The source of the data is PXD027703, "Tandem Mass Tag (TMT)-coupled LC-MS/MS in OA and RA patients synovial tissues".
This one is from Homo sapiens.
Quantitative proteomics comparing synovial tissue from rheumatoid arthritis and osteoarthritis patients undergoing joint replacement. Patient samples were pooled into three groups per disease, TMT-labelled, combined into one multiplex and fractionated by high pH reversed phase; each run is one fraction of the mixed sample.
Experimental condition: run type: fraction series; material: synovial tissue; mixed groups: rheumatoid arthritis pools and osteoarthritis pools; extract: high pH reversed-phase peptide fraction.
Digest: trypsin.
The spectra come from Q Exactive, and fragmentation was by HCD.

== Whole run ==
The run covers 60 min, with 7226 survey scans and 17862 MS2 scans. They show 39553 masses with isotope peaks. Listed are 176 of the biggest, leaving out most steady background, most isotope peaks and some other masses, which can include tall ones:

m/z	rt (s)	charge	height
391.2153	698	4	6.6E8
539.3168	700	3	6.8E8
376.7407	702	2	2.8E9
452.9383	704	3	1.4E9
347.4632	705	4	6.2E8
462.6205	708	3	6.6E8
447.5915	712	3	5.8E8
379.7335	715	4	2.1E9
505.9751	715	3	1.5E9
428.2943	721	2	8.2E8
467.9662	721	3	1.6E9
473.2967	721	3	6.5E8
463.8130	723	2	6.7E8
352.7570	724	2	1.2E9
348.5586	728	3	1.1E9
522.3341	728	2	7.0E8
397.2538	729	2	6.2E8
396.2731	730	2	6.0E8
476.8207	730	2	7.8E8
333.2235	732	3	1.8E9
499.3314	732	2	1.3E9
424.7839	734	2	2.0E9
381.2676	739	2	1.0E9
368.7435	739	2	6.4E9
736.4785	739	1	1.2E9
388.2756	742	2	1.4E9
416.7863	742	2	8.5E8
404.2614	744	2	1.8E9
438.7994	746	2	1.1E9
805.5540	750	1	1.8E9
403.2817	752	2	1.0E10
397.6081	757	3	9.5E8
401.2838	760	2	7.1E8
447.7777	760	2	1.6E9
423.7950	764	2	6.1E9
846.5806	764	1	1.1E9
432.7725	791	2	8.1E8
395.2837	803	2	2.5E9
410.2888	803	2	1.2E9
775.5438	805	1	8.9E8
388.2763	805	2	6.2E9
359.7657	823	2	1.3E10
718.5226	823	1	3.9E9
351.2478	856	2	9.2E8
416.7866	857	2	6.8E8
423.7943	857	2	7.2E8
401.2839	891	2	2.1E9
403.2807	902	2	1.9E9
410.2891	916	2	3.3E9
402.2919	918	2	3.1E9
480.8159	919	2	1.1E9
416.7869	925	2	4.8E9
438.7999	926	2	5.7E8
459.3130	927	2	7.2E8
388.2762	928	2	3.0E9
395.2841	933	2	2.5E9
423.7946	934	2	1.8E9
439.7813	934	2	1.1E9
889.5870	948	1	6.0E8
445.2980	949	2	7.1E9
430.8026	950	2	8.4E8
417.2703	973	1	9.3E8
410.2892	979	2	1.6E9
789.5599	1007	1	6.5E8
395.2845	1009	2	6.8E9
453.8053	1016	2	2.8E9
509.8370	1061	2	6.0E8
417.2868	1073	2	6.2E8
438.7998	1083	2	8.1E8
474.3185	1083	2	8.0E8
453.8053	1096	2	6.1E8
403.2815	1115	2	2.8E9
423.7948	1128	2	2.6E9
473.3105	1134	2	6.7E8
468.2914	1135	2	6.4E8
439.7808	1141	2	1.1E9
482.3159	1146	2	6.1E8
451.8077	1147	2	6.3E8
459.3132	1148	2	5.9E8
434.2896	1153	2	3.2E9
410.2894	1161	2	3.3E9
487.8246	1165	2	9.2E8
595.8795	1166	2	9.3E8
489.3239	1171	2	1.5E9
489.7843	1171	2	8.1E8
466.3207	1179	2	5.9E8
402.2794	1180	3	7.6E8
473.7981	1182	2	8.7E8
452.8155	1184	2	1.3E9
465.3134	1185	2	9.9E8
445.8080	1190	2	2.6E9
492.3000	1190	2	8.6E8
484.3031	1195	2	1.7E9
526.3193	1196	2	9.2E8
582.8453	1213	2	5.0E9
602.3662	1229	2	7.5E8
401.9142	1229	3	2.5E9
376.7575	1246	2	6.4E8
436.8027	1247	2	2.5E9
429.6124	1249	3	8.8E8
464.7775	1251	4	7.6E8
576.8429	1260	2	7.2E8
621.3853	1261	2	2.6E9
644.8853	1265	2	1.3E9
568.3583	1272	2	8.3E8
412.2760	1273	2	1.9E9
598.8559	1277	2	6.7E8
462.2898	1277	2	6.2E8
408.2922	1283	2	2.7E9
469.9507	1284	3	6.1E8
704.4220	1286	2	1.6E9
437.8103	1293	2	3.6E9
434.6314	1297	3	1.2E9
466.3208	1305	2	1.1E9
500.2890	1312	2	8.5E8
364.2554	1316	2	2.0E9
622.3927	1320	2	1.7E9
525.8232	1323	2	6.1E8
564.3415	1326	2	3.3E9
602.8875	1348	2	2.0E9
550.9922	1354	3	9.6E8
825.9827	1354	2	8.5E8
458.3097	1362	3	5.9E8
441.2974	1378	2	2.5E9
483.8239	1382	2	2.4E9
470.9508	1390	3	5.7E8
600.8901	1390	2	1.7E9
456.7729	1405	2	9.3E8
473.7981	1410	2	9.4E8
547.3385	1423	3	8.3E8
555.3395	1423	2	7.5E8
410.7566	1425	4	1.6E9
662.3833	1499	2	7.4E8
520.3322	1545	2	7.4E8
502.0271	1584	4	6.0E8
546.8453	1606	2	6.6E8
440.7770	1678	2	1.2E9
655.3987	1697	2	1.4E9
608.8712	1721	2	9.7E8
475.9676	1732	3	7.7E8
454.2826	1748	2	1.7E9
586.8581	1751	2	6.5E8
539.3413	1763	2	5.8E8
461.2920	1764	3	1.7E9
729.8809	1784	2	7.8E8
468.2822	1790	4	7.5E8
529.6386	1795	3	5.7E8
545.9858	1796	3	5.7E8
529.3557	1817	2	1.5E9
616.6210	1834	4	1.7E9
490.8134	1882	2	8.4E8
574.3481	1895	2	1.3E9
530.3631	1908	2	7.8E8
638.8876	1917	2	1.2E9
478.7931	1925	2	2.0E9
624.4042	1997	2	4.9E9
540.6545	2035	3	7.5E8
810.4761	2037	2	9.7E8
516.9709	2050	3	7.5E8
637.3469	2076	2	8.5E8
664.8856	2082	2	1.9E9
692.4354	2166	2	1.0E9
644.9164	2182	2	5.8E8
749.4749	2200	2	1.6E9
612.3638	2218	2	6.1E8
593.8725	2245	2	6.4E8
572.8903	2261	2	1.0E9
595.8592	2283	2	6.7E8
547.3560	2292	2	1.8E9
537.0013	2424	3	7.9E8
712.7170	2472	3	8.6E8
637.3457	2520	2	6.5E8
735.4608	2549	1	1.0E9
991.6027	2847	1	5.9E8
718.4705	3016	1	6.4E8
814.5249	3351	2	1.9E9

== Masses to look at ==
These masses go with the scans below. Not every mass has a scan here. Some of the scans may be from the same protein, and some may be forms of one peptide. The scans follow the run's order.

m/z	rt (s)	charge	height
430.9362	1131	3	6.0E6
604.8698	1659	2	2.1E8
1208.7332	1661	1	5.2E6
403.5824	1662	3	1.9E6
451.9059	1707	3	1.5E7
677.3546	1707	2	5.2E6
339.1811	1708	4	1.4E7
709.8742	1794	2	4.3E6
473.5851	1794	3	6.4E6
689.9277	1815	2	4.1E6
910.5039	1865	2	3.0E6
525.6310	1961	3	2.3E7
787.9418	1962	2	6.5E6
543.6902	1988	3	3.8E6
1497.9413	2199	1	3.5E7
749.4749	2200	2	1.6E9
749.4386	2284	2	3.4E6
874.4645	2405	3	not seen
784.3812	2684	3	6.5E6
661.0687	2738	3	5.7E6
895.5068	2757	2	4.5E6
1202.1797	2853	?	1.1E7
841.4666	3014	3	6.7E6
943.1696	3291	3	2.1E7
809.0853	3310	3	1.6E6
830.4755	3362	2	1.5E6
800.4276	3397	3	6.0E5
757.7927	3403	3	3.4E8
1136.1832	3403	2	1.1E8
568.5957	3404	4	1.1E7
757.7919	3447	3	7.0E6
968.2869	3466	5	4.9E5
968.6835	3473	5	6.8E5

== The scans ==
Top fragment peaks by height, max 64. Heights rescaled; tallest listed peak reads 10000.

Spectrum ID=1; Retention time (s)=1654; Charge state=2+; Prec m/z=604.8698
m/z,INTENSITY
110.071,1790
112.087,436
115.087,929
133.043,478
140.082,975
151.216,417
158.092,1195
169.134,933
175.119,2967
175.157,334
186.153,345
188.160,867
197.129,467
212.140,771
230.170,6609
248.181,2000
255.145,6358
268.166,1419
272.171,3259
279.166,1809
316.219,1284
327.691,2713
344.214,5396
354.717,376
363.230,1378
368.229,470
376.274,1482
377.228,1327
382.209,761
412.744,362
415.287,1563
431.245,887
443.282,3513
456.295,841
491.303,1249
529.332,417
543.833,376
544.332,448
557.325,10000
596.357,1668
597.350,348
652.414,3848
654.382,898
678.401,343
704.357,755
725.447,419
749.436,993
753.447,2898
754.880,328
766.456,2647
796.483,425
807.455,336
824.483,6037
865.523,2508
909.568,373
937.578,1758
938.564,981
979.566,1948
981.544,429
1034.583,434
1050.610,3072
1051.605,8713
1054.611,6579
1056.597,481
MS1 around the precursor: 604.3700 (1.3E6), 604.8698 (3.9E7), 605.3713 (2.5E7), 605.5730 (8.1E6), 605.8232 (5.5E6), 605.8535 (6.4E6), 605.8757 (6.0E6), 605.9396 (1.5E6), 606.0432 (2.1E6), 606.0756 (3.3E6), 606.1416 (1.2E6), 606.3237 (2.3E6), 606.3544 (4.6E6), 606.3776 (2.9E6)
Matched peaks:
112.087 → immonium R-NH3
158.092 → y1-NH3+
169.134 → internal-PV-CO
175.119 → y1+
197.129 → internal-PV
230.170 → tag ion
255.145 → y2-NH3+
268.166 → internal-PVA
272.171 → y2+
316.219 → a1+
344.214 → b1+
368.229 → y3-NH3+
382.209 → internal-NPVA
415.287 → a2+
443.282 → b2+
456.295 → y4+
529.332 → a3+
557.325 → b3+
596.357 → precursor-NH3++
652.414 → y6+
654.382 → b4+
725.447 → a5+
749.436 → y7-NH3+
753.447 → b5+
766.456 → y7+
796.483 → a6+
807.455 → b6-NH3+
824.483 → b6+
865.523 → y8+
Assignment: [+229.1629]-NVNPVALPR [confident]

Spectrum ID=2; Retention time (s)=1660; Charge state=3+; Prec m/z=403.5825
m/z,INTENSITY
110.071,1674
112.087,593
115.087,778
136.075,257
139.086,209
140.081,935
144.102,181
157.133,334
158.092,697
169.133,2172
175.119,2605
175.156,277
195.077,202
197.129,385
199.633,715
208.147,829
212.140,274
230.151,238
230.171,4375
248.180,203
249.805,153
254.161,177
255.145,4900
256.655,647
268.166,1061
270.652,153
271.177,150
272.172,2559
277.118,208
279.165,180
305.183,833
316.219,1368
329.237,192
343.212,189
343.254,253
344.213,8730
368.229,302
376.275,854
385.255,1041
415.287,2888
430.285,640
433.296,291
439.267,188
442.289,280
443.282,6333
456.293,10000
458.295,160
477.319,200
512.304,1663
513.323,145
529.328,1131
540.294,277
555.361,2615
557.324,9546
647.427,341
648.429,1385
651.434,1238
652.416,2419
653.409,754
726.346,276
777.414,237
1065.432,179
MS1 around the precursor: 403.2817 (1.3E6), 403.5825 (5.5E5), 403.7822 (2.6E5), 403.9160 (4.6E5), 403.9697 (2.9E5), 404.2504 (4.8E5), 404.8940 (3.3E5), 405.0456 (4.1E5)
The same neutral mass as scan 1, in a different charge state and at about the same time. Recurring here: scan 1's b1+, b2+, b3+, y1+, y2+, y4+ and y6+.
Matched peaks:
112.087 → immonium R-NH3
158.092 → y1-NH3+
169.133 → internal-PV-CO
175.119 → y1+
197.129 → internal-PV
230.171 → tag ion
254.161 → y2-H2O+
255.145 → y2-NH3+
268.166 → internal-PVA
272.172 → y2+
316.219 → a1+
344.213 → b1+
368.229 → y3-NH3+
385.255 → y3+
415.287 → a2+
439.267 → y4-NH3+
443.282 → b2+
456.293 → y4+
529.328 → a3+
540.294 → b3-NH3+
555.361 → y5+
557.324 → b3+
652.416 → y6+
Assignment: [+229.1629]-NVNPVALPR [confident]

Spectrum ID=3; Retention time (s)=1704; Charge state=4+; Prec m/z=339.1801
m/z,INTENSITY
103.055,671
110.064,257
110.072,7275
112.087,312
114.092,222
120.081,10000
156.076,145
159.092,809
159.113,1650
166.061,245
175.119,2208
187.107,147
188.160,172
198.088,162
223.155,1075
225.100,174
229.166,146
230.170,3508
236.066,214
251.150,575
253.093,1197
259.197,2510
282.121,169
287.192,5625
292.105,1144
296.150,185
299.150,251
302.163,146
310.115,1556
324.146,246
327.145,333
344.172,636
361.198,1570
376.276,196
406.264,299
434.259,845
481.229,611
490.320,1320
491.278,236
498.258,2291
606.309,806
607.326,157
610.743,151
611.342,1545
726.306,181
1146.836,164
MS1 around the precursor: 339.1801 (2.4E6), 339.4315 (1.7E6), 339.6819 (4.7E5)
Matched peaks:
110.072 → immonium H
112.087 → immonium R-NH3
120.081 → immonium F
159.092 → immonium W
175.119 → y1+
223.155 → internal-HI-CO
225.100 → internal-DH-CO
230.170 → tag ion
251.150 → internal-HI
253.093 → internal-DH
259.197 → a1+
287.192 → b1+
296.150 → internal-HW-CO
310.115 → internal-GDH
324.146 → internal-HW
344.172 → y2-NH3+
361.198 → y2+
406.264 → a2+
434.259 → b2+
481.229 → y3-NH3+
491.278 → b3+
498.258 → y3+
606.309 → b4+
611.342 → y4+
Assignment: [+229.1629]-GFGDHIHWR [confident]

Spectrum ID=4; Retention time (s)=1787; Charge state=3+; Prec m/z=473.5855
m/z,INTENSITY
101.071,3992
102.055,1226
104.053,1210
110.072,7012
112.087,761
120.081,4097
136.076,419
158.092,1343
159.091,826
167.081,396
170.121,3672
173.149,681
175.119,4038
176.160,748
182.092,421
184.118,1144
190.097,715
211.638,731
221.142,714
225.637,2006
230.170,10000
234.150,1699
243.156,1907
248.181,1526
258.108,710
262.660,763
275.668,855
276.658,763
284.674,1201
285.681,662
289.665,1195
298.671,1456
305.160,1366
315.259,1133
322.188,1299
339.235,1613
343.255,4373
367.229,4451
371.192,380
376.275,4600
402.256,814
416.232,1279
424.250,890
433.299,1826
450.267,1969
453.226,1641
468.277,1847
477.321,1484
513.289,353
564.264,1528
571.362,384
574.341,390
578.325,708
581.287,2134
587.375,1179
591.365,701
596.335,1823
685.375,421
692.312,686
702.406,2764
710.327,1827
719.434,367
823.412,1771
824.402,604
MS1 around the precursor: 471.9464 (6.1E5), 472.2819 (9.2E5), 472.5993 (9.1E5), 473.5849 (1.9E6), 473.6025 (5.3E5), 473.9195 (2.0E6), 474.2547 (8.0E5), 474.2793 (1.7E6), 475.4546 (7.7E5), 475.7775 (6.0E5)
Matched peaks:
101.071 → immonium Q
102.055 → immonium E
104.053 → immonium M
110.072 → immonium H
112.087 → immonium R-NH3
120.081 → immonium F
158.092 → y1-NH3+
175.119 → y1+
184.118 → b1++
225.637 → b2-H2O++
230.170 → tag ion
258.108 → internal-EQ
289.665 → b3-H2O++
298.671 → b3++
305.160 → y2-NH3+
322.188 → y2+
339.235 → a1+
367.229 → b1+
371.192 → internal-QLE
450.267 → b2-H2O+
453.226 → y3+
468.277 → b2+
564.264 → y4-NH3+
578.325 → b3-H2O+
581.287 → y4+
596.335 → b3+
692.312 → y5-H2O+
710.327 → y5+
823.412 → y6+
Assignment: [+229.1629]-HTQLEQMFR [confident]

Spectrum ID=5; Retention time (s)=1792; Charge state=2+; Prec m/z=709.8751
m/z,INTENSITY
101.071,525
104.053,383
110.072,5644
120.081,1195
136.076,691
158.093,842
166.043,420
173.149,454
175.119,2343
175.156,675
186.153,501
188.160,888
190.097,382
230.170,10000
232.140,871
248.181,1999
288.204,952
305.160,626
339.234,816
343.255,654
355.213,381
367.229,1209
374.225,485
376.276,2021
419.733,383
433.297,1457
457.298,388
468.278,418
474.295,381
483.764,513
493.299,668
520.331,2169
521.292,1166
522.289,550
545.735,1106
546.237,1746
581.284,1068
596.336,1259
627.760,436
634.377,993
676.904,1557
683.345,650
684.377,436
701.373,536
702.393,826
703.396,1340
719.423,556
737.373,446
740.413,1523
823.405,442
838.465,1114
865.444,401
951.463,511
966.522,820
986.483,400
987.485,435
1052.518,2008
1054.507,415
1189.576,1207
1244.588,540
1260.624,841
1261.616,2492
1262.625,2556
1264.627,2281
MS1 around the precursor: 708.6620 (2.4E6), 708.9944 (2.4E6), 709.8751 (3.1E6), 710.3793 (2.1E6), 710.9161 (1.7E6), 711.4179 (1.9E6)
Same neutral mass as scan 4, at another charge and at about the same time. The peaks in common include scan 4's b1+, b2+, b3+, y1+, y4+ and y6+.
Matched peaks:
101.071 → immonium Q
104.053 → immonium M
110.072 → immonium H
120.081 → immonium F
158.093 → y1-NH3+
175.119 → y1+
230.170 → tag ion
305.160 → y2-NH3+
339.234 → a1+
355.213 → b4++
367.229 → b1+
419.733 → b5++
468.278 → b2+
483.764 → b6++
581.284 → y4+
596.336 → b3+
823.405 → y6+
838.465 → b5+
951.463 → y7+
966.522 → b6+
1052.518 → y8+
Assignment: [+229.1629]-HTQLEQMFR [confident]

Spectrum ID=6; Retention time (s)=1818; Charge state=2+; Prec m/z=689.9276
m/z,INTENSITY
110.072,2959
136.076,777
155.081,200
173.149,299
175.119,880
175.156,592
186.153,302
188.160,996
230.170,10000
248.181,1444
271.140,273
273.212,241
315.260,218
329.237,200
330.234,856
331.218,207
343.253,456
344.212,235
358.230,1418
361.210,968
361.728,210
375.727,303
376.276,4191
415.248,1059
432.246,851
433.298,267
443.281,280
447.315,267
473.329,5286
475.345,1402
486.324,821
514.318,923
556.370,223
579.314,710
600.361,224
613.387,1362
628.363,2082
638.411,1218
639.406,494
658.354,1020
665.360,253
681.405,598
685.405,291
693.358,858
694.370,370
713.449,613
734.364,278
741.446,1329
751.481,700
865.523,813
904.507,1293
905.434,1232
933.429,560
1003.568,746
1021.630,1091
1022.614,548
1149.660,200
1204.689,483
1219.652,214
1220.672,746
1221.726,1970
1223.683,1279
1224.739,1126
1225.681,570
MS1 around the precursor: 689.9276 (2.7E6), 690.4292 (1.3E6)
Matched peaks:
136.076 → immonium Y
230.170 → tag ion
271.140 → internal-GVN
330.234 → a1+
358.230 → b1+
376.276 → y1+
415.248 → b2+
475.345 → y2+
486.324 → a3+
514.318 → b3+
628.363 → b4+
638.411 → y3+
681.405 → precursor-NH3++
713.449 → a5+
741.446 → b5+
751.481 → y4+
865.523 → y5+
904.507 → b6+
1003.568 → b7+
1021.630 → y7+
Assignment: [+229.1629]-QGVNLYVK[+229.1629] [confident]

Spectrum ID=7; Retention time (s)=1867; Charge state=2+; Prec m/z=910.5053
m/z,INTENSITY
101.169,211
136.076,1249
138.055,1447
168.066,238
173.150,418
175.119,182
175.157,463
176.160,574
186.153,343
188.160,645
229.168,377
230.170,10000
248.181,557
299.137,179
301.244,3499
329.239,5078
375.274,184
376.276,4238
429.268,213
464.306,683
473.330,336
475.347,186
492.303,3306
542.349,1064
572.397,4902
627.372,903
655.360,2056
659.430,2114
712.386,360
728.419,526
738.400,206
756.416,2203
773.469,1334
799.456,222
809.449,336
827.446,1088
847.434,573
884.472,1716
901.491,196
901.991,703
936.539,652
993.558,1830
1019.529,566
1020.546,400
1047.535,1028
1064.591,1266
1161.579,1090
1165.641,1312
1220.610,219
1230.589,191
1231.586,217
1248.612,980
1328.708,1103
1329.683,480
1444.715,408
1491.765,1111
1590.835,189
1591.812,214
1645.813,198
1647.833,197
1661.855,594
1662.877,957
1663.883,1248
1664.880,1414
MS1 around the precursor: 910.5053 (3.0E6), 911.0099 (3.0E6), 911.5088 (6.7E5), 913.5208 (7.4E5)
Matched peaks:
136.076 → immonium Y
230.170 → tag ion
299.137 → internal-NSP
301.244 → a1+
329.239 → b1+
376.276 → y1+
464.306 → a2+
475.347 → y2+
492.303 → b2+
572.397 → y3+
627.372 → a3+
655.360 → b3+
659.430 → y4+
728.419 → a4+
738.400 → b4-H2O+
756.416 → b4+
773.469 → y5+
799.456 → a5+
809.449 → b5-H2O+
827.446 → b5+
884.472 → b6+
901.491 → precursor-H2O++
901.991 → precursor-NH3++
936.539 → y6+
993.558 → y7+
1047.535 → b7+
1064.591 → y8+
1161.579 → b8+
1165.641 → y9+
1220.610 → a9+
1230.589 → b9-H2O+
1231.586 → b9-NH3+
1248.612 → b9+
1328.708 → y10+
1444.715 → b11+
1491.765 → y11+
Assignment: [+229.1629]-VYYTAGYNSPVK[+229.1629] [confident]

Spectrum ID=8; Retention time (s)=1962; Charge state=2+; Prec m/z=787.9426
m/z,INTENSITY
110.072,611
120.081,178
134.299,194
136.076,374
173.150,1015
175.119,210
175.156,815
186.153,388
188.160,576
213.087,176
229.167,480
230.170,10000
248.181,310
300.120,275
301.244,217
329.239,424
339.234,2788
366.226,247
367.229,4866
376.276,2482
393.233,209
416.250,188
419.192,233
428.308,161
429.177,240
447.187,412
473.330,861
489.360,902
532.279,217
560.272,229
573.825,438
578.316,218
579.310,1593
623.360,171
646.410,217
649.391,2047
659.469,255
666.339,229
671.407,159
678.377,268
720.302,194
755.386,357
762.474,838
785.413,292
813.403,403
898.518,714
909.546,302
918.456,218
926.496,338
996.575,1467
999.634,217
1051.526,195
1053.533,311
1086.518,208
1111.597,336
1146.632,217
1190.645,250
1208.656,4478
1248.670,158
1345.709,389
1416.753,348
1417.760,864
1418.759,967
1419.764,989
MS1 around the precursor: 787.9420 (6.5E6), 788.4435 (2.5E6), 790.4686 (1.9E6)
Matched peaks:
110.072 → immonium H
120.081 → immonium F
213.087 → internal-PN[+0.9840]
230.170 → tag ion
300.120 → internal-PN[+0.9840]S
339.234 → a1+
367.229 → b1+
376.276 → y1+
447.187 → internal-PN[+0.9840]SF
489.360 → y2+
560.272 → internal-PN[+0.9840]SFI
579.310 → b3+
649.391 → y3+
666.339 → b4+
720.302 → internal-PN[+0.9840]SFIC[+57.0215]
762.474 → y4+
785.413 → a5+
813.403 → b5+
909.546 → y5+
926.496 → b6+
996.575 → y6+
1086.518 → b7+
1111.597 → y7+
1190.645 → y8-H2O+
1208.656 → y8+
Assignment: [+229.1629]-HPN[+0.9840]SFIC[+57.0215]LK[+229.1629] [confident]

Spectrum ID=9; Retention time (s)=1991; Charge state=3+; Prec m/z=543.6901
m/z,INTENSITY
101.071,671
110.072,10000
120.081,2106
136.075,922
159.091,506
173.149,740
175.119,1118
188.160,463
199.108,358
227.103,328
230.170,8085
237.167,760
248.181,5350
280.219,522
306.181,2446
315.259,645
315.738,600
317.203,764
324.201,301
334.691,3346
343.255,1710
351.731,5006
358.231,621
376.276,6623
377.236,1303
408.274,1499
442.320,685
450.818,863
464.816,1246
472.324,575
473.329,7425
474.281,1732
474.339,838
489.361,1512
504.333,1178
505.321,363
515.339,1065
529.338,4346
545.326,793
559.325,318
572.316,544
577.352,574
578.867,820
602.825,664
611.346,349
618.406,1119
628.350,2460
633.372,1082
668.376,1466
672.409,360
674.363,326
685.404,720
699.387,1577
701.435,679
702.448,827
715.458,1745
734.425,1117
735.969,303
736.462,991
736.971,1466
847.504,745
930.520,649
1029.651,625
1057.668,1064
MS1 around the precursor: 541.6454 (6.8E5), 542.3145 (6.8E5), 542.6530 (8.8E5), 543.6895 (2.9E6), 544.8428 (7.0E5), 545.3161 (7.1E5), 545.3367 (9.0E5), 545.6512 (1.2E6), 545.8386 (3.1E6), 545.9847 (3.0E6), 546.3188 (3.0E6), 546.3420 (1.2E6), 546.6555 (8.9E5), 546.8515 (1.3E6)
Matched peaks:
230.170 → tag ion
237.167 → y2++
351.731 → b2++
376.276 → y1+
408.274 → b3++
464.816 → b4++
473.329 → y2+
529.338 → b5++
578.867 → b6++
701.435 → y4+
702.448 → b2+
1057.668 → b5+
Assignment: [+229.1629]-K[+229.1629]DLLEVPK[+229.1629] [confident]

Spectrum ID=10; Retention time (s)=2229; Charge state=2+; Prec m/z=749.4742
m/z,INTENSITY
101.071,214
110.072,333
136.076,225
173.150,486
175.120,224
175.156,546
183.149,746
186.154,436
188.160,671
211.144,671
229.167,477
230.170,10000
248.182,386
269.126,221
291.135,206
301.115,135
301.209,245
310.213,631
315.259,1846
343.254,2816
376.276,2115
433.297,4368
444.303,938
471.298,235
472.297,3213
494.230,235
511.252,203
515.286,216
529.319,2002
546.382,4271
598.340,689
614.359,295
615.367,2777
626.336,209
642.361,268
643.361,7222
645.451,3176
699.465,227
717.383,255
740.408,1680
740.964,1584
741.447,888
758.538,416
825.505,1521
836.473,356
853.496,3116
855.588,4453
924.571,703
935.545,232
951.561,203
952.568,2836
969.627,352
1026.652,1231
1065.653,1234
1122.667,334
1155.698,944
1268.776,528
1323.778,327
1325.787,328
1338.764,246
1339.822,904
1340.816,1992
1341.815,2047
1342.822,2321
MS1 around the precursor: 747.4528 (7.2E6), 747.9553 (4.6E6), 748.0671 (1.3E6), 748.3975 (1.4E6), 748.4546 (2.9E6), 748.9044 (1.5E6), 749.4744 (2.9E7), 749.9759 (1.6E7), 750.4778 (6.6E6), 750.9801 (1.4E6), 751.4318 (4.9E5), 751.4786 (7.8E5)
Matched peaks:
183.149 → internal-PI-CO
211.144 → internal-PI
230.170 → tag ion
269.126 → internal-GNP
301.115 → internal-EGN
310.213 → internal-PIV
315.259 → a1+
343.254 → b1+
376.276 → y1+
433.297 → y2+
444.303 → a2+
472.297 → b2+
529.319 → b3+
546.382 → y3+
615.367 → a4+
626.336 → b4-NH3+
643.361 → b4+
645.451 → y4+
740.408 → b5+
740.964 → precursor-NH3++
758.538 → y5+
825.505 → a6+
836.473 → b6-NH3+
853.496 → b6+
855.588 → y6+
924.571 → a7+
935.545 → b7-NH3+
952.568 → b7+
969.627 → y7+
1026.652 → y8+
1065.653 → b8+
1122.667 → b9+
1155.698 → y9+
Assignment: [+229.1629]-LEGNPIVLGK[+229.1629] [confident]

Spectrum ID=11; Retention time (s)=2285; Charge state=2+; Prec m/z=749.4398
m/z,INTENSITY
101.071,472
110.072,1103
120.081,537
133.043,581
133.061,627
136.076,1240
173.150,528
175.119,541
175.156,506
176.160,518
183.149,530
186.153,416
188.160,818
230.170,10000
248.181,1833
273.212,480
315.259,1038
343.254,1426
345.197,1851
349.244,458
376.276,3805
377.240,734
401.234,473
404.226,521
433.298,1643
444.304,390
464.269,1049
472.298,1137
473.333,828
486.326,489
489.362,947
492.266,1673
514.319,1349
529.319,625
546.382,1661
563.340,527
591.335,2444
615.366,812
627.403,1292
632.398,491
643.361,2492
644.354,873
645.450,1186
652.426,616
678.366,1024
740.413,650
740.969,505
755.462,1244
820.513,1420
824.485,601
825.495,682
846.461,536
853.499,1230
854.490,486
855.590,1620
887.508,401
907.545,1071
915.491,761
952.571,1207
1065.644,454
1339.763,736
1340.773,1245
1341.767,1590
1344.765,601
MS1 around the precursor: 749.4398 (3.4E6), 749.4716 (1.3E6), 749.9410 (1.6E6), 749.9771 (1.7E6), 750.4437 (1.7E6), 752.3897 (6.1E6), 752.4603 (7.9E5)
Matched peaks:
120.081 → immonium F
136.076 → immonium Y
230.170 → tag ion
345.197 → b1+
376.276 → y1+
464.269 → a2+
489.362 → y2+
492.266 → b2+
563.340 → a3+
591.335 → b3+
652.426 → y3+
678.366 → b4+
820.513 → y5+
846.461 → b6+
907.545 → y6+
Assignment: [+229.1629]-DFVSPAYLK[+229.1629] [confident]

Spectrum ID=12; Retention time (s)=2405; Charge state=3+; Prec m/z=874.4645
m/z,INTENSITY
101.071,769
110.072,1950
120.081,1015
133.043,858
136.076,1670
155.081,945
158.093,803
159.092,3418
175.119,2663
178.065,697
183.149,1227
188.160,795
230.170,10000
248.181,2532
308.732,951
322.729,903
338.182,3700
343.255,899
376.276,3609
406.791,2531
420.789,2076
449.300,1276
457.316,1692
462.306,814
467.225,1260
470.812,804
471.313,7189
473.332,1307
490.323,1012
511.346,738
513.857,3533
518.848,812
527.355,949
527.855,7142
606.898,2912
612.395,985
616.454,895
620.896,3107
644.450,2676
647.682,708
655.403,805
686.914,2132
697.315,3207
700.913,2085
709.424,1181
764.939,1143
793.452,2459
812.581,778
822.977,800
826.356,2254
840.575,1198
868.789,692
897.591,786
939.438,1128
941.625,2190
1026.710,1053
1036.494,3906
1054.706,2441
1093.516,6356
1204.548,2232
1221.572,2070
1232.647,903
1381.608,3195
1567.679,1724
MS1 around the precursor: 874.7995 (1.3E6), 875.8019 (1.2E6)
Matched peaks:
101.071 → immonium Q
133.043 → immonium C(cam)
136.076 → immonium Y
155.081 → internal-GP
158.093 → y1-NH3+
159.092 → immonium W
175.119 → y1+
230.170 → tag ion
322.729 → b2++
338.182 → y2+
420.789 → b4++
462.306 → b5-H2O++
467.225 → y3+
471.313 → b5++
518.848 → b6-H2O++
527.855 → b6++
616.454 → a2+
620.896 → b7++
644.450 → b2+
697.315 → y5+
700.913 → b8++
764.939 → b9++
793.452 → b10++
812.581 → a4+
826.356 → y6+
840.575 → b4+
868.789 → precursor-NH3+++
939.438 → y7+
941.625 → b5+
1026.710 → a6+
1036.494 → y8+
1054.706 → b6+
1093.516 → y9+
1204.548 → y10-NH3+
1221.572 → y10+
1381.608 → y11+
1567.679 → y12+
Assignment: [+229.1629]-GK[+229.1629]PVTLWC[+57.0215]QGPLETEEYR [confident]

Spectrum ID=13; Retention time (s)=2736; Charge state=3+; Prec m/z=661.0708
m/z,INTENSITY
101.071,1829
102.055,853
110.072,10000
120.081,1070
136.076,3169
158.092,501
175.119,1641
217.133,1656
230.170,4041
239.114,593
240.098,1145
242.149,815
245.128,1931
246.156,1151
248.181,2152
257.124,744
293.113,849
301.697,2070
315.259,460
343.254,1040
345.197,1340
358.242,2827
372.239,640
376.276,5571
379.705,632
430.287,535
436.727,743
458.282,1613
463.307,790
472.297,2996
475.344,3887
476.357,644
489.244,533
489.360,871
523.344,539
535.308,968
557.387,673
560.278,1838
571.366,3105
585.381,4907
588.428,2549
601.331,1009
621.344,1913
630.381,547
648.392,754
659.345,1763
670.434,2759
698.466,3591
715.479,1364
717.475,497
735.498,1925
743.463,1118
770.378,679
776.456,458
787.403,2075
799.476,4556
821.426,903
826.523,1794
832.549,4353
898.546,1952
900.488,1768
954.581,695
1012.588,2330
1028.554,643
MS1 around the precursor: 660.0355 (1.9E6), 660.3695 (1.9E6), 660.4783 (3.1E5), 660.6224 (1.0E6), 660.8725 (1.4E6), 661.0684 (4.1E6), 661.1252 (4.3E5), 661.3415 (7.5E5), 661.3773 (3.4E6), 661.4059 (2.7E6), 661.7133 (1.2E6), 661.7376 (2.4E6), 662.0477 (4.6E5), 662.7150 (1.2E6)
Matched peaks:
102.055 → immonium E
110.072 → immonium H
120.081 → immonium F
217.133 → internal-PF-CO
230.170 → tag ion
245.128 → internal-PF
345.197 → b1+
376.276 → y1+
430.287 → a2+
458.282 → b2+
475.344 → y2+
571.366 → b3+
588.428 → y3+
670.434 → b4+
735.498 → y4+
799.476 → b5+
832.549 → y5+
898.546 → b6+
1012.588 → b7+
Assignment: [+229.1629]-DILVEVNHPFIVK[+229.1629] [confident]

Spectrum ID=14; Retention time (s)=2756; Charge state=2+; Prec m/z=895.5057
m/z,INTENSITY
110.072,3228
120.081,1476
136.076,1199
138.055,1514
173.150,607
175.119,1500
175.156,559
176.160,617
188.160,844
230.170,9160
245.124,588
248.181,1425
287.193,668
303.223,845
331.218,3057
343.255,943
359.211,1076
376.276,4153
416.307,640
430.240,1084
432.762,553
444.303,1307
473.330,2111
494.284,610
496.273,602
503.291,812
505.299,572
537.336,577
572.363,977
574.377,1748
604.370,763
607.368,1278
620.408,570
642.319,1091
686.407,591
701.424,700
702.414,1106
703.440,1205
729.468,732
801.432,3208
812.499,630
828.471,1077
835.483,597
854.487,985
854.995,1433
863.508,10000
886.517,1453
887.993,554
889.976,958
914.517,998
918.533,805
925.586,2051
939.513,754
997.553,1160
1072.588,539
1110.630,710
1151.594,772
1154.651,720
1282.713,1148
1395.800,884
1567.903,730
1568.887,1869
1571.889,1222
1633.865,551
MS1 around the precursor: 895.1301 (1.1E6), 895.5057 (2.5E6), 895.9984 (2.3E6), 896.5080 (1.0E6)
Matched peaks:
175.119 → y1+
230.170 → tag ion
245.124 → y2-NH3+
303.223 → a1+
331.218 → b1+
416.307 → a2+
430.240 → y7-NH3++
444.303 → b2+
503.291 → y4+
572.363 → b3+
686.407 → b4+
729.468 → y6+
801.432 → b5+
812.499 → y7-CH4SO+
863.508 → precursor-CH4SO++
886.517 → a6+
914.517 → b6+
925.586 → y8-CH4SO+
997.553 → b7-CH4SO+
1154.651 → y10-CH4SO+
1282.713 → y11-CH4SO+
1395.800 → y12-CH4SO+
Assignment: [+229.1629]-TIQNDIM[+15.9949]LLQLSR [confident]

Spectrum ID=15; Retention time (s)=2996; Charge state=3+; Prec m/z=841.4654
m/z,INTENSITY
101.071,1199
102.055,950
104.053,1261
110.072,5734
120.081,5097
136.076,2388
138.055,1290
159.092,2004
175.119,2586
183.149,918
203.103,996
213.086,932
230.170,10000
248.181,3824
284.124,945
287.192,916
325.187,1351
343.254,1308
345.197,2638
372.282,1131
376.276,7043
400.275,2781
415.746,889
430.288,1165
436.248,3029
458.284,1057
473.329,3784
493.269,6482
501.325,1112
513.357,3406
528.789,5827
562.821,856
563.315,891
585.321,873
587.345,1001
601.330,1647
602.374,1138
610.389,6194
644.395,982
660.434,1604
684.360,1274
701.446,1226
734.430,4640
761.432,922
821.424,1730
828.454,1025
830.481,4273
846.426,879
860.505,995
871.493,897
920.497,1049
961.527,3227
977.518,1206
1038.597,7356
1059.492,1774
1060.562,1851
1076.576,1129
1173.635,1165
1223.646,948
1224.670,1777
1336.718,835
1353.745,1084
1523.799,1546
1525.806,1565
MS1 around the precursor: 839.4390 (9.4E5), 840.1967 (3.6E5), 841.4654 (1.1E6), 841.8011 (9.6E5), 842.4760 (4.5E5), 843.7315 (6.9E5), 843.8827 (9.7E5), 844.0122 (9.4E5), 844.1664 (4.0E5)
Matched peaks:
102.055 → immonium E
110.072 → immonium H
136.076 → immonium Y
175.119 → y1+
230.170 → tag ion
325.187 → internal-PLN
343.254 → b1+
436.248 → b5++
493.269 → b6++
528.789 → b7++
601.330 → y5+
684.360 → b10-H2O++
734.430 → b4+
828.454 → y7+
871.493 → b5+
961.527 → b15++
1038.597 → y9+
1336.718 → y12-NH3+
1353.745 → y12+
Assignment: [+229.1629]-LYLDHNALESVPLNLPESLR [confident]

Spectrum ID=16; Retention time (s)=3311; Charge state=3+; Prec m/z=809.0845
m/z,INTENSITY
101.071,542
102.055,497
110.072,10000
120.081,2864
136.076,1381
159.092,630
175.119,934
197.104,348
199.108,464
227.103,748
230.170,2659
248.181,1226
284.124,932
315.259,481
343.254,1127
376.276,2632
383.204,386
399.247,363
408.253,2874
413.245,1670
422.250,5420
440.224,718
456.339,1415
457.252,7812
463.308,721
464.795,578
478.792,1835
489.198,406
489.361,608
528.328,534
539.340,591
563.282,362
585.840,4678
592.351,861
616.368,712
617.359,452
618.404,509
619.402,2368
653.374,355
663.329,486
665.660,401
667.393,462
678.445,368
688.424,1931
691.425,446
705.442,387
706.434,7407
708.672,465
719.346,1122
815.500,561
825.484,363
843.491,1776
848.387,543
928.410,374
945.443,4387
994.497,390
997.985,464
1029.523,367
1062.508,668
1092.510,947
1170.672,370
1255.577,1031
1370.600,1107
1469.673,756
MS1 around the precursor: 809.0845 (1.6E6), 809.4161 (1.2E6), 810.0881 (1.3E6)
Matched peaks:
101.071 → immonium Q
102.055 → immonium E
110.072 → immonium H
120.081 → immonium F
136.076 → immonium Y
175.119 → y1+
199.108 → internal-PE-CO
227.103 → internal-PE
230.170 → tag ion
315.259 → a1+
343.254 → b1+
383.204 → y3-NH3+
413.245 → b5-H2O++
422.250 → b5++
440.224 → y4-NH3+
456.339 → b2+
457.252 → y4+
478.792 → b6++
489.198 → internal-PEFD
528.328 → b7++
585.840 → b8++
619.402 → b3+
688.424 → b4-H2O+
706.434 → b4+
719.346 → y6+
815.500 → a5+
825.484 → b5-H2O+
843.491 → b5+
848.387 → y7+
928.410 → y8-NH3+
945.443 → y8+
1092.510 → y9+
1170.672 → b8+
1255.577 → y10+
1370.600 → y11+
1469.673 → y12+
Assignment: [+229.1629]-ILYSHLVDYFPEFDGPQR [confident]

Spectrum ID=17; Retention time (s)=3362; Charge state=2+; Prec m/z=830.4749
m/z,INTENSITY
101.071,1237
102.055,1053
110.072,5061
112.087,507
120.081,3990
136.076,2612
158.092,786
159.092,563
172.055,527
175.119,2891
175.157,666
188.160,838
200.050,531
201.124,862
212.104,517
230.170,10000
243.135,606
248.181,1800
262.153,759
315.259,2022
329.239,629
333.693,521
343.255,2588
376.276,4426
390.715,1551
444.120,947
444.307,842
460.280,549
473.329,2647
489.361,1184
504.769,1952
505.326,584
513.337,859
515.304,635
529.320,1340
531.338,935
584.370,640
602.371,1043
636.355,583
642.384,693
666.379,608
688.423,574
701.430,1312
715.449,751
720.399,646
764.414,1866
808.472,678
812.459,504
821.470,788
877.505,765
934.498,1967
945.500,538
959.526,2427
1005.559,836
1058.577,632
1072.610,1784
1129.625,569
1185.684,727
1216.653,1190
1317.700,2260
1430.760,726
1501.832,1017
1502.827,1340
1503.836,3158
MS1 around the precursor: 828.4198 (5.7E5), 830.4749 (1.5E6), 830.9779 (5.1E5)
Matched peaks:
101.071 → immonium Q
102.055 → immonium E
112.087 → immonium R-NH3
158.092 → y1-NH3+
175.119 → y1+
230.170 → tag ion
315.259 → a1+
343.255 → b1+
444.307 → b2+
531.338 → b3+
602.371 → b4+
701.430 → y6+
715.449 → b5+
821.470 → precursor-H2O++
945.500 → y8+
959.526 → b7+
1058.577 → y9+
1072.610 → b8+
1129.625 → y10+
1185.684 → b9+
1216.653 → y11+
1317.700 → y12+
Assignment: [+229.1629]-LTSALDELLQATR [confident]

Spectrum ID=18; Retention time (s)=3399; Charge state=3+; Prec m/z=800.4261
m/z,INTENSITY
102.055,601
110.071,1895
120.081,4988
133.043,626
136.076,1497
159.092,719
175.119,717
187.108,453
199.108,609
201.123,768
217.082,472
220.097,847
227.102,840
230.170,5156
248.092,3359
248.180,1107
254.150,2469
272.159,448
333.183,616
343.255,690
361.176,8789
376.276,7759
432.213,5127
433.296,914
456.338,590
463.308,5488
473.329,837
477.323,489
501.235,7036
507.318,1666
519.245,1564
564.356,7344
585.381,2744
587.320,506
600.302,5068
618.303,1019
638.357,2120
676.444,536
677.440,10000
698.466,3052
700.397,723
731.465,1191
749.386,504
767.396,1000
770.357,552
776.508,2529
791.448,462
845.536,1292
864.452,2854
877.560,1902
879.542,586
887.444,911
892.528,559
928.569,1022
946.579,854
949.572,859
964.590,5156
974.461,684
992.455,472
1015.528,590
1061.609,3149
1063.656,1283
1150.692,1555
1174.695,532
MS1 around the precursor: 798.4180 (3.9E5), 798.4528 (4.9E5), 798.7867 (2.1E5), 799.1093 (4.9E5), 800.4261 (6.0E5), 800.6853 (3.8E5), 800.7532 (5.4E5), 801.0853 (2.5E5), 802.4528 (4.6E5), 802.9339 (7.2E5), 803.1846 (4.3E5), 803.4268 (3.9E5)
Matched peaks:
102.055 → immonium E
120.081 → immonium F
133.043 → immonium C(cam)
230.170 → tag ion
343.255 → b1+
376.276 → y1+
456.338 → b2+
507.318 → y2+
585.381 → b3+
638.357 → y3+
698.466 → b4+
749.386 → y4-H2O+
767.396 → y4+
845.536 → b5+
864.452 → y5+
928.569 → b6-H2O+
946.579 → b6+
1061.609 → b7+
1174.695 → b8+
Assignment: [+229.1629]-LLELFTDLSC[+57.0215]NPEMMK[+229.1629] [probable]

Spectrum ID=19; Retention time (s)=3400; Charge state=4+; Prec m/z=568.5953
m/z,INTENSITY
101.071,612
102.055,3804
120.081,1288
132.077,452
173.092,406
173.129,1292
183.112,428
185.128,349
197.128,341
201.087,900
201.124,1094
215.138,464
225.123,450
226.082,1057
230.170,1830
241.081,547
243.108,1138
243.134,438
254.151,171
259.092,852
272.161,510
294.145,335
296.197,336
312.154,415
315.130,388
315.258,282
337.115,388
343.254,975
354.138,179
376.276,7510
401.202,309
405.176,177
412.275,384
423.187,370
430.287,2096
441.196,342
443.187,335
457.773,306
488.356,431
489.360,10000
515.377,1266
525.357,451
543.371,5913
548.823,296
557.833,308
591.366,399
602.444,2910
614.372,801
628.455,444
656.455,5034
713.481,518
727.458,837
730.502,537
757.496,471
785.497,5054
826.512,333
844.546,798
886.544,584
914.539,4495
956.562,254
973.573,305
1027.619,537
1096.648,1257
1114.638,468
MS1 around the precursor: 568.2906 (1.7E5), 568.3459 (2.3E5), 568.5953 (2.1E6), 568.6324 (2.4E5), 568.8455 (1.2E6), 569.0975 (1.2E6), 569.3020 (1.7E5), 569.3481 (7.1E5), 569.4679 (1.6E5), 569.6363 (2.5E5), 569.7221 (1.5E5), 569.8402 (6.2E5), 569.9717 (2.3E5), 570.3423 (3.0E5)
Matched peaks:
101.071 → immonium Q
102.055 → immonium E
173.092 → internal-AE-CO
173.129 → internal-SL-CO
183.112 → internal-SL-H2O
185.128 → internal-LA
201.087 → internal-AE
201.124 → internal-SL
215.138 → internal-LE-CO
225.123 → internal-LE-H2O
230.170 → tag ion
241.081 → internal-EE-H2O
243.108 → internal-NQ
243.134 → internal-LE
254.151 → internal-SLA-H2O
259.092 → internal-EE
272.161 → internal-SLA
315.130 → internal-AEN
315.258 → a1+
343.254 → b1+
376.276 → y1+
401.202 → internal-SLAE
412.275 → b2-H2O+
430.287 → b2+
443.187 → internal-AENQ
489.360 → y2+
515.377 → a3+
525.357 → b3-H2O+
543.371 → b3+
602.444 → y3+
656.455 → b4+
713.481 → y4-NH3+
730.502 → y4+
785.497 → b5+
844.546 → y5+
886.544 → a6+
914.539 → b6+
956.562 → y6-NH3+
1027.619 → b7+
1096.648 → b8-H2O+
Assignment: [+229.1629]-LSLLEELSLAENQLLK[+229.1629] [confident]

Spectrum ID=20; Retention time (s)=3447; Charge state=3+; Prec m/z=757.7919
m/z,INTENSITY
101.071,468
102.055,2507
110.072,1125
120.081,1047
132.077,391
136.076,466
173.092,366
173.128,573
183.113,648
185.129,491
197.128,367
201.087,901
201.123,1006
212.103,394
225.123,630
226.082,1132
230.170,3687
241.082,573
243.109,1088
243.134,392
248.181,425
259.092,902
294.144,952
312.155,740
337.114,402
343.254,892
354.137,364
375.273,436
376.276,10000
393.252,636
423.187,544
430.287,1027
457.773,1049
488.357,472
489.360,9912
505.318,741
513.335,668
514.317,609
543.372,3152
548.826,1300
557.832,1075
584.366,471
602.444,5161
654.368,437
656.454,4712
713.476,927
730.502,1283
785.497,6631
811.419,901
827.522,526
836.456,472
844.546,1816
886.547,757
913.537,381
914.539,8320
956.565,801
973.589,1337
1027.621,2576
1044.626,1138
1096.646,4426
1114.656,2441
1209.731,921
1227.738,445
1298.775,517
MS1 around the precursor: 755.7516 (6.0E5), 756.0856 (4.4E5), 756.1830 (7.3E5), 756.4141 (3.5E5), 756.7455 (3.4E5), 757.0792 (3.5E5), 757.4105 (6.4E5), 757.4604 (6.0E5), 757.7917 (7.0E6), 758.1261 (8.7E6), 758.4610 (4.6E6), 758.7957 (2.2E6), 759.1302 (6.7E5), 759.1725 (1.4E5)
The same neutral mass as scan 19, in a different charge state. The peaks in common include that scan's b5+, b6+, b7+, y1+, y2+, y3+, y4+ and y5+.
Matched peaks:
101.071 → immonium Q
102.055 → immonium E
173.092 → internal-AE-CO
173.128 → internal-SL-CO
183.113 → internal-SL-H2O
185.129 → internal-LA
201.087 → internal-AE
201.123 → internal-SL
225.123 → internal-LE-H2O
230.170 → tag ion
241.082 → internal-EE-H2O
243.109 → internal-NQ
243.134 → internal-LE
259.092 → internal-EE
343.254 → b1+
376.276 → y1+
430.287 → b2+
489.360 → y2+
543.372 → b3+
602.444 → y3+
656.454 → b4+
713.476 → y4-NH3+
730.502 → y4+
785.497 → b5+
827.522 → y5-NH3+
844.546 → y5+
886.547 → a6+
914.539 → b6+
956.565 → y6-NH3+
973.589 → y6+
1027.621 → b7+
1044.626 → y7+
1096.646 → b8-H2O+
1114.656 → b8+
1209.731 → b9-H2O+
1227.738 → b9+
1298.775 → b10+
Assignment: [+229.1629]-LSLLEELSLAENQLLK[+229.1629] [confident]

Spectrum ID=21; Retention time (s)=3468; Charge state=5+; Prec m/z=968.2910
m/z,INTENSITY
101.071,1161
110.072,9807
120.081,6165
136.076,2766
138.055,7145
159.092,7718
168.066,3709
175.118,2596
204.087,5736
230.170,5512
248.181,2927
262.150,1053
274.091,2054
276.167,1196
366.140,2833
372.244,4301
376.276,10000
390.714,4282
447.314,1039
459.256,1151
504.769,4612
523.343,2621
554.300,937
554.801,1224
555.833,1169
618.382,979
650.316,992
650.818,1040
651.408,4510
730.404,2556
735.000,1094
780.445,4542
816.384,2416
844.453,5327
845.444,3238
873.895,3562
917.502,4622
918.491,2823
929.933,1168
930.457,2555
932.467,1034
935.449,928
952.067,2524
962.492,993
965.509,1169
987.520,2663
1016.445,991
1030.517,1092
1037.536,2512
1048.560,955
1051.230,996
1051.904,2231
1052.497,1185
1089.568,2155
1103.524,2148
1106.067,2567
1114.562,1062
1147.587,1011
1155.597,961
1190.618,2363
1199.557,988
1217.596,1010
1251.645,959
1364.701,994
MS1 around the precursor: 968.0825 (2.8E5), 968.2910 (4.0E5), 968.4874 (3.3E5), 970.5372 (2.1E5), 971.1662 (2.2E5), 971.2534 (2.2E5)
Matched peaks:
101.071 → immonium Q
110.072 → immonium H
120.081 → immonium F
159.092 → immonium W
230.170 → tag ion
372.244 → b2+
376.276 → y1+
459.256 → y5++
523.343 → y2+
651.408 → y3+
730.404 → b5+
780.445 → y4+
844.453 → b6+
917.502 → y5+
1030.517 → b7+
1037.536 → y16++
1089.568 → y7+
1106.067 → y17++
1155.597 → y18++
1190.618 → y8+
Assignment: [+229.1629]-AAPFNNWM[+15.9949]EGAMEDLQDTFIVHTIEEIQGLTTAHEQFK[+229.1629] at M+1 [possible] / [+229.1629]-AAPFNNWMEGAM[+15.9949]EDLQDTFIVHTIEEIQGLTTAHEQFK[+229.1629] at M+1 [unlikely]
The doubt is over which residue is modified.

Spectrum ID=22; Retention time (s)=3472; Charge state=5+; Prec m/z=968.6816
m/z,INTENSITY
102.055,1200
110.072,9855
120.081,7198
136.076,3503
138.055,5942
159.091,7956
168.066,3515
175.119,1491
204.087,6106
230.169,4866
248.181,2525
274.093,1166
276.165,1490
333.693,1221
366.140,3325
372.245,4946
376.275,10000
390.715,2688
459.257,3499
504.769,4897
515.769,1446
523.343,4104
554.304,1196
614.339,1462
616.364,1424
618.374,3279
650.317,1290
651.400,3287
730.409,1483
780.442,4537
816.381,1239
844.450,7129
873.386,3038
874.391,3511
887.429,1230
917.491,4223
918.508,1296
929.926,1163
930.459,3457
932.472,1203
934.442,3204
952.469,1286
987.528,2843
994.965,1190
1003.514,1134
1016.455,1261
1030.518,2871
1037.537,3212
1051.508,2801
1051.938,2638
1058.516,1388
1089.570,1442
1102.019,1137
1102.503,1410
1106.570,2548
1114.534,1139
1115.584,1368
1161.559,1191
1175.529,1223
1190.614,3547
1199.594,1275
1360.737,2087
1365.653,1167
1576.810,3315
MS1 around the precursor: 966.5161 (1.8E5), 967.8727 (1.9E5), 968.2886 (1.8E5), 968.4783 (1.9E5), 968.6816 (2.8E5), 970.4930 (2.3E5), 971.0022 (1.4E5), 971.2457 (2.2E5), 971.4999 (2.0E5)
Matched peaks:
102.055 → immonium E
110.072 → immonium H
120.081 → immonium F
159.091 → immonium W
230.169 → tag ion
372.245 → b2+
376.275 → y1+
459.257 → y5++
523.343 → y2+
616.364 → b4+
651.400 → y3+
730.409 → b5+
780.442 → y4+
844.450 → b6+
917.491 → y5+
1030.518 → b7+
1037.537 → y16++
1089.570 → y7+
1161.559 → b8+
1190.614 → y8+
1360.737 → y10+
Assignment: [+229.1629]-AAPFNNWMEGAM[+15.9949]EDLQDTFIVHTIEEIQGLTTAHEQFK[+229.1629] at M+3 [likely] / [+229.1629]-AAPFNNWM[+15.9949]EGAMEDLQDTFIVHTIEEIQGLTTAHEQFK[+229.1629] at M+3 [unlikely] / [+229.1629]-AAPFNNWMEGAM[+15.9949]EDLQDTFIVHTIEEIQ[+0.9840]GLTTAHEQFK[+229.1629] at M+2 [unlikely]

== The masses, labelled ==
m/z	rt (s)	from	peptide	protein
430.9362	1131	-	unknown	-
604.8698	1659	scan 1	[+229.1629]-NVNPVALPR	CTSG
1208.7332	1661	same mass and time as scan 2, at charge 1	[+229.1629]-NVNPVALPR	CTSG
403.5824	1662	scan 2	[+229.1629]-NVNPVALPR	CTSG
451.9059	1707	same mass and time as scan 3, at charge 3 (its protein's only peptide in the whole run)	[+229.1629]-GFGDHIHWR	TXNDC12 (rests on one peptide)
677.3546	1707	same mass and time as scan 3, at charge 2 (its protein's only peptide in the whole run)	[+229.1629]-GFGDHIHWR	TXNDC12 (rests on one peptide)
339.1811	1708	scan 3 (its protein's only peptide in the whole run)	[+229.1629]-GFGDHIHWR	TXNDC12 (rests on one peptide)
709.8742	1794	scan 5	[+229.1629]-HTQLEQMFR	SBDS
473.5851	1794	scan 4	[+229.1629]-HTQLEQMFR	SBDS
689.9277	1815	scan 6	[+229.1629]-QGVNLYVK[+229.1629]	PABPC1 (or a close relative)
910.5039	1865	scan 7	[+229.1629]-VYYTAGYNSPVK[+229.1629]	HEBP2
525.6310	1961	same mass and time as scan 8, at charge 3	[+229.1629]-HPN[+0.9840]SFIC[+57.0215]LK[+229.1629]	OGN
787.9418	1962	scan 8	[+229.1629]-HPN[+0.9840]SFIC[+57.0215]LK[+229.1629]	OGN
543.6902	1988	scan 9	[+229.1629]-K[+229.1629]DLLEVPK[+229.1629]	LMOD1
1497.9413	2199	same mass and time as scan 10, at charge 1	[+229.1629]-LEGNPIVLGK[+229.1629]	OGN
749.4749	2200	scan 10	[+229.1629]-LEGNPIVLGK[+229.1629]	OGN
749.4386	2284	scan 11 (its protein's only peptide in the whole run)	[+229.1629]-DFVSPAYLK[+229.1629]	GDE1 (rests on one peptide)
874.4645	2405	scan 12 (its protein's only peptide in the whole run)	[+229.1629]-GK[+229.1629]PVTLWC[+57.0215]QGPLETEEYR	LILRB5 (rests on one peptide)
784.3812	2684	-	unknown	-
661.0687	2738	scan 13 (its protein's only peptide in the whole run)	[+229.1629]-DILVEVNHPFIVK[+229.1629]	RPS6KA3 (or a close relative) (rests on one peptide)
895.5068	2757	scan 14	[+229.1629]-TIQNDIM[+15.9949]LLQLSR	CTSG
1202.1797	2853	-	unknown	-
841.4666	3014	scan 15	[+229.1629]-LYLDHNALESVPLNLPESLR	OGN
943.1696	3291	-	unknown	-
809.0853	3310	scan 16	[+229.1629]-ILYSHLVDYFPEFDGPQR	GNA11
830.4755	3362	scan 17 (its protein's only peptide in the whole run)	[+229.1629]-LTSALDELLQATR	PTX3 (rests on one peptide)
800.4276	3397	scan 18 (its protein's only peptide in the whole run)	[+229.1629]-LLELFTDLSC[+57.0215]NPEMMK[+229.1629]	BROX (rests on one peptide)
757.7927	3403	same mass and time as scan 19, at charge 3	[+229.1629]-LSLLEELSLAENQLLK[+229.1629]	OGN
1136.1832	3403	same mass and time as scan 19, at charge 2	[+229.1629]-LSLLEELSLAENQLLK[+229.1629]	OGN
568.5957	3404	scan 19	[+229.1629]-LSLLEELSLAENQLLK[+229.1629]	OGN
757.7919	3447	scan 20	[+229.1629]-LSLLEELSLAENQLLK[+229.1629]	OGN
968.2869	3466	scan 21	[+229.1629]-AAPFNNWM[+15.9949]EGAMEDLQDTFIVHTIEEIQGLTTAHEQFK[+229.1629] at M+1 (site uncertain)	ACTN1
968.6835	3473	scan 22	[+229.1629]-AAPFNNWMEGAM[+15.9949]EDLQDTFIVHTIEEIQGLTTAHEQFK[+229.1629] at M+3 (modification uncertain)	ACTN1

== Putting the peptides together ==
- Scans 1, 2 and 14: 2 peptides of Cathepsin G (CTSG, P08311). These scans cover residues 104-116 and 123-131 of its 255 residues.
- Scans 8, 10, 15, 19 and 20: 4 peptides of Mimecan (OGN, P20774). These scans cover residues 166-181, 218-237 and 272-290 of its 298 residues.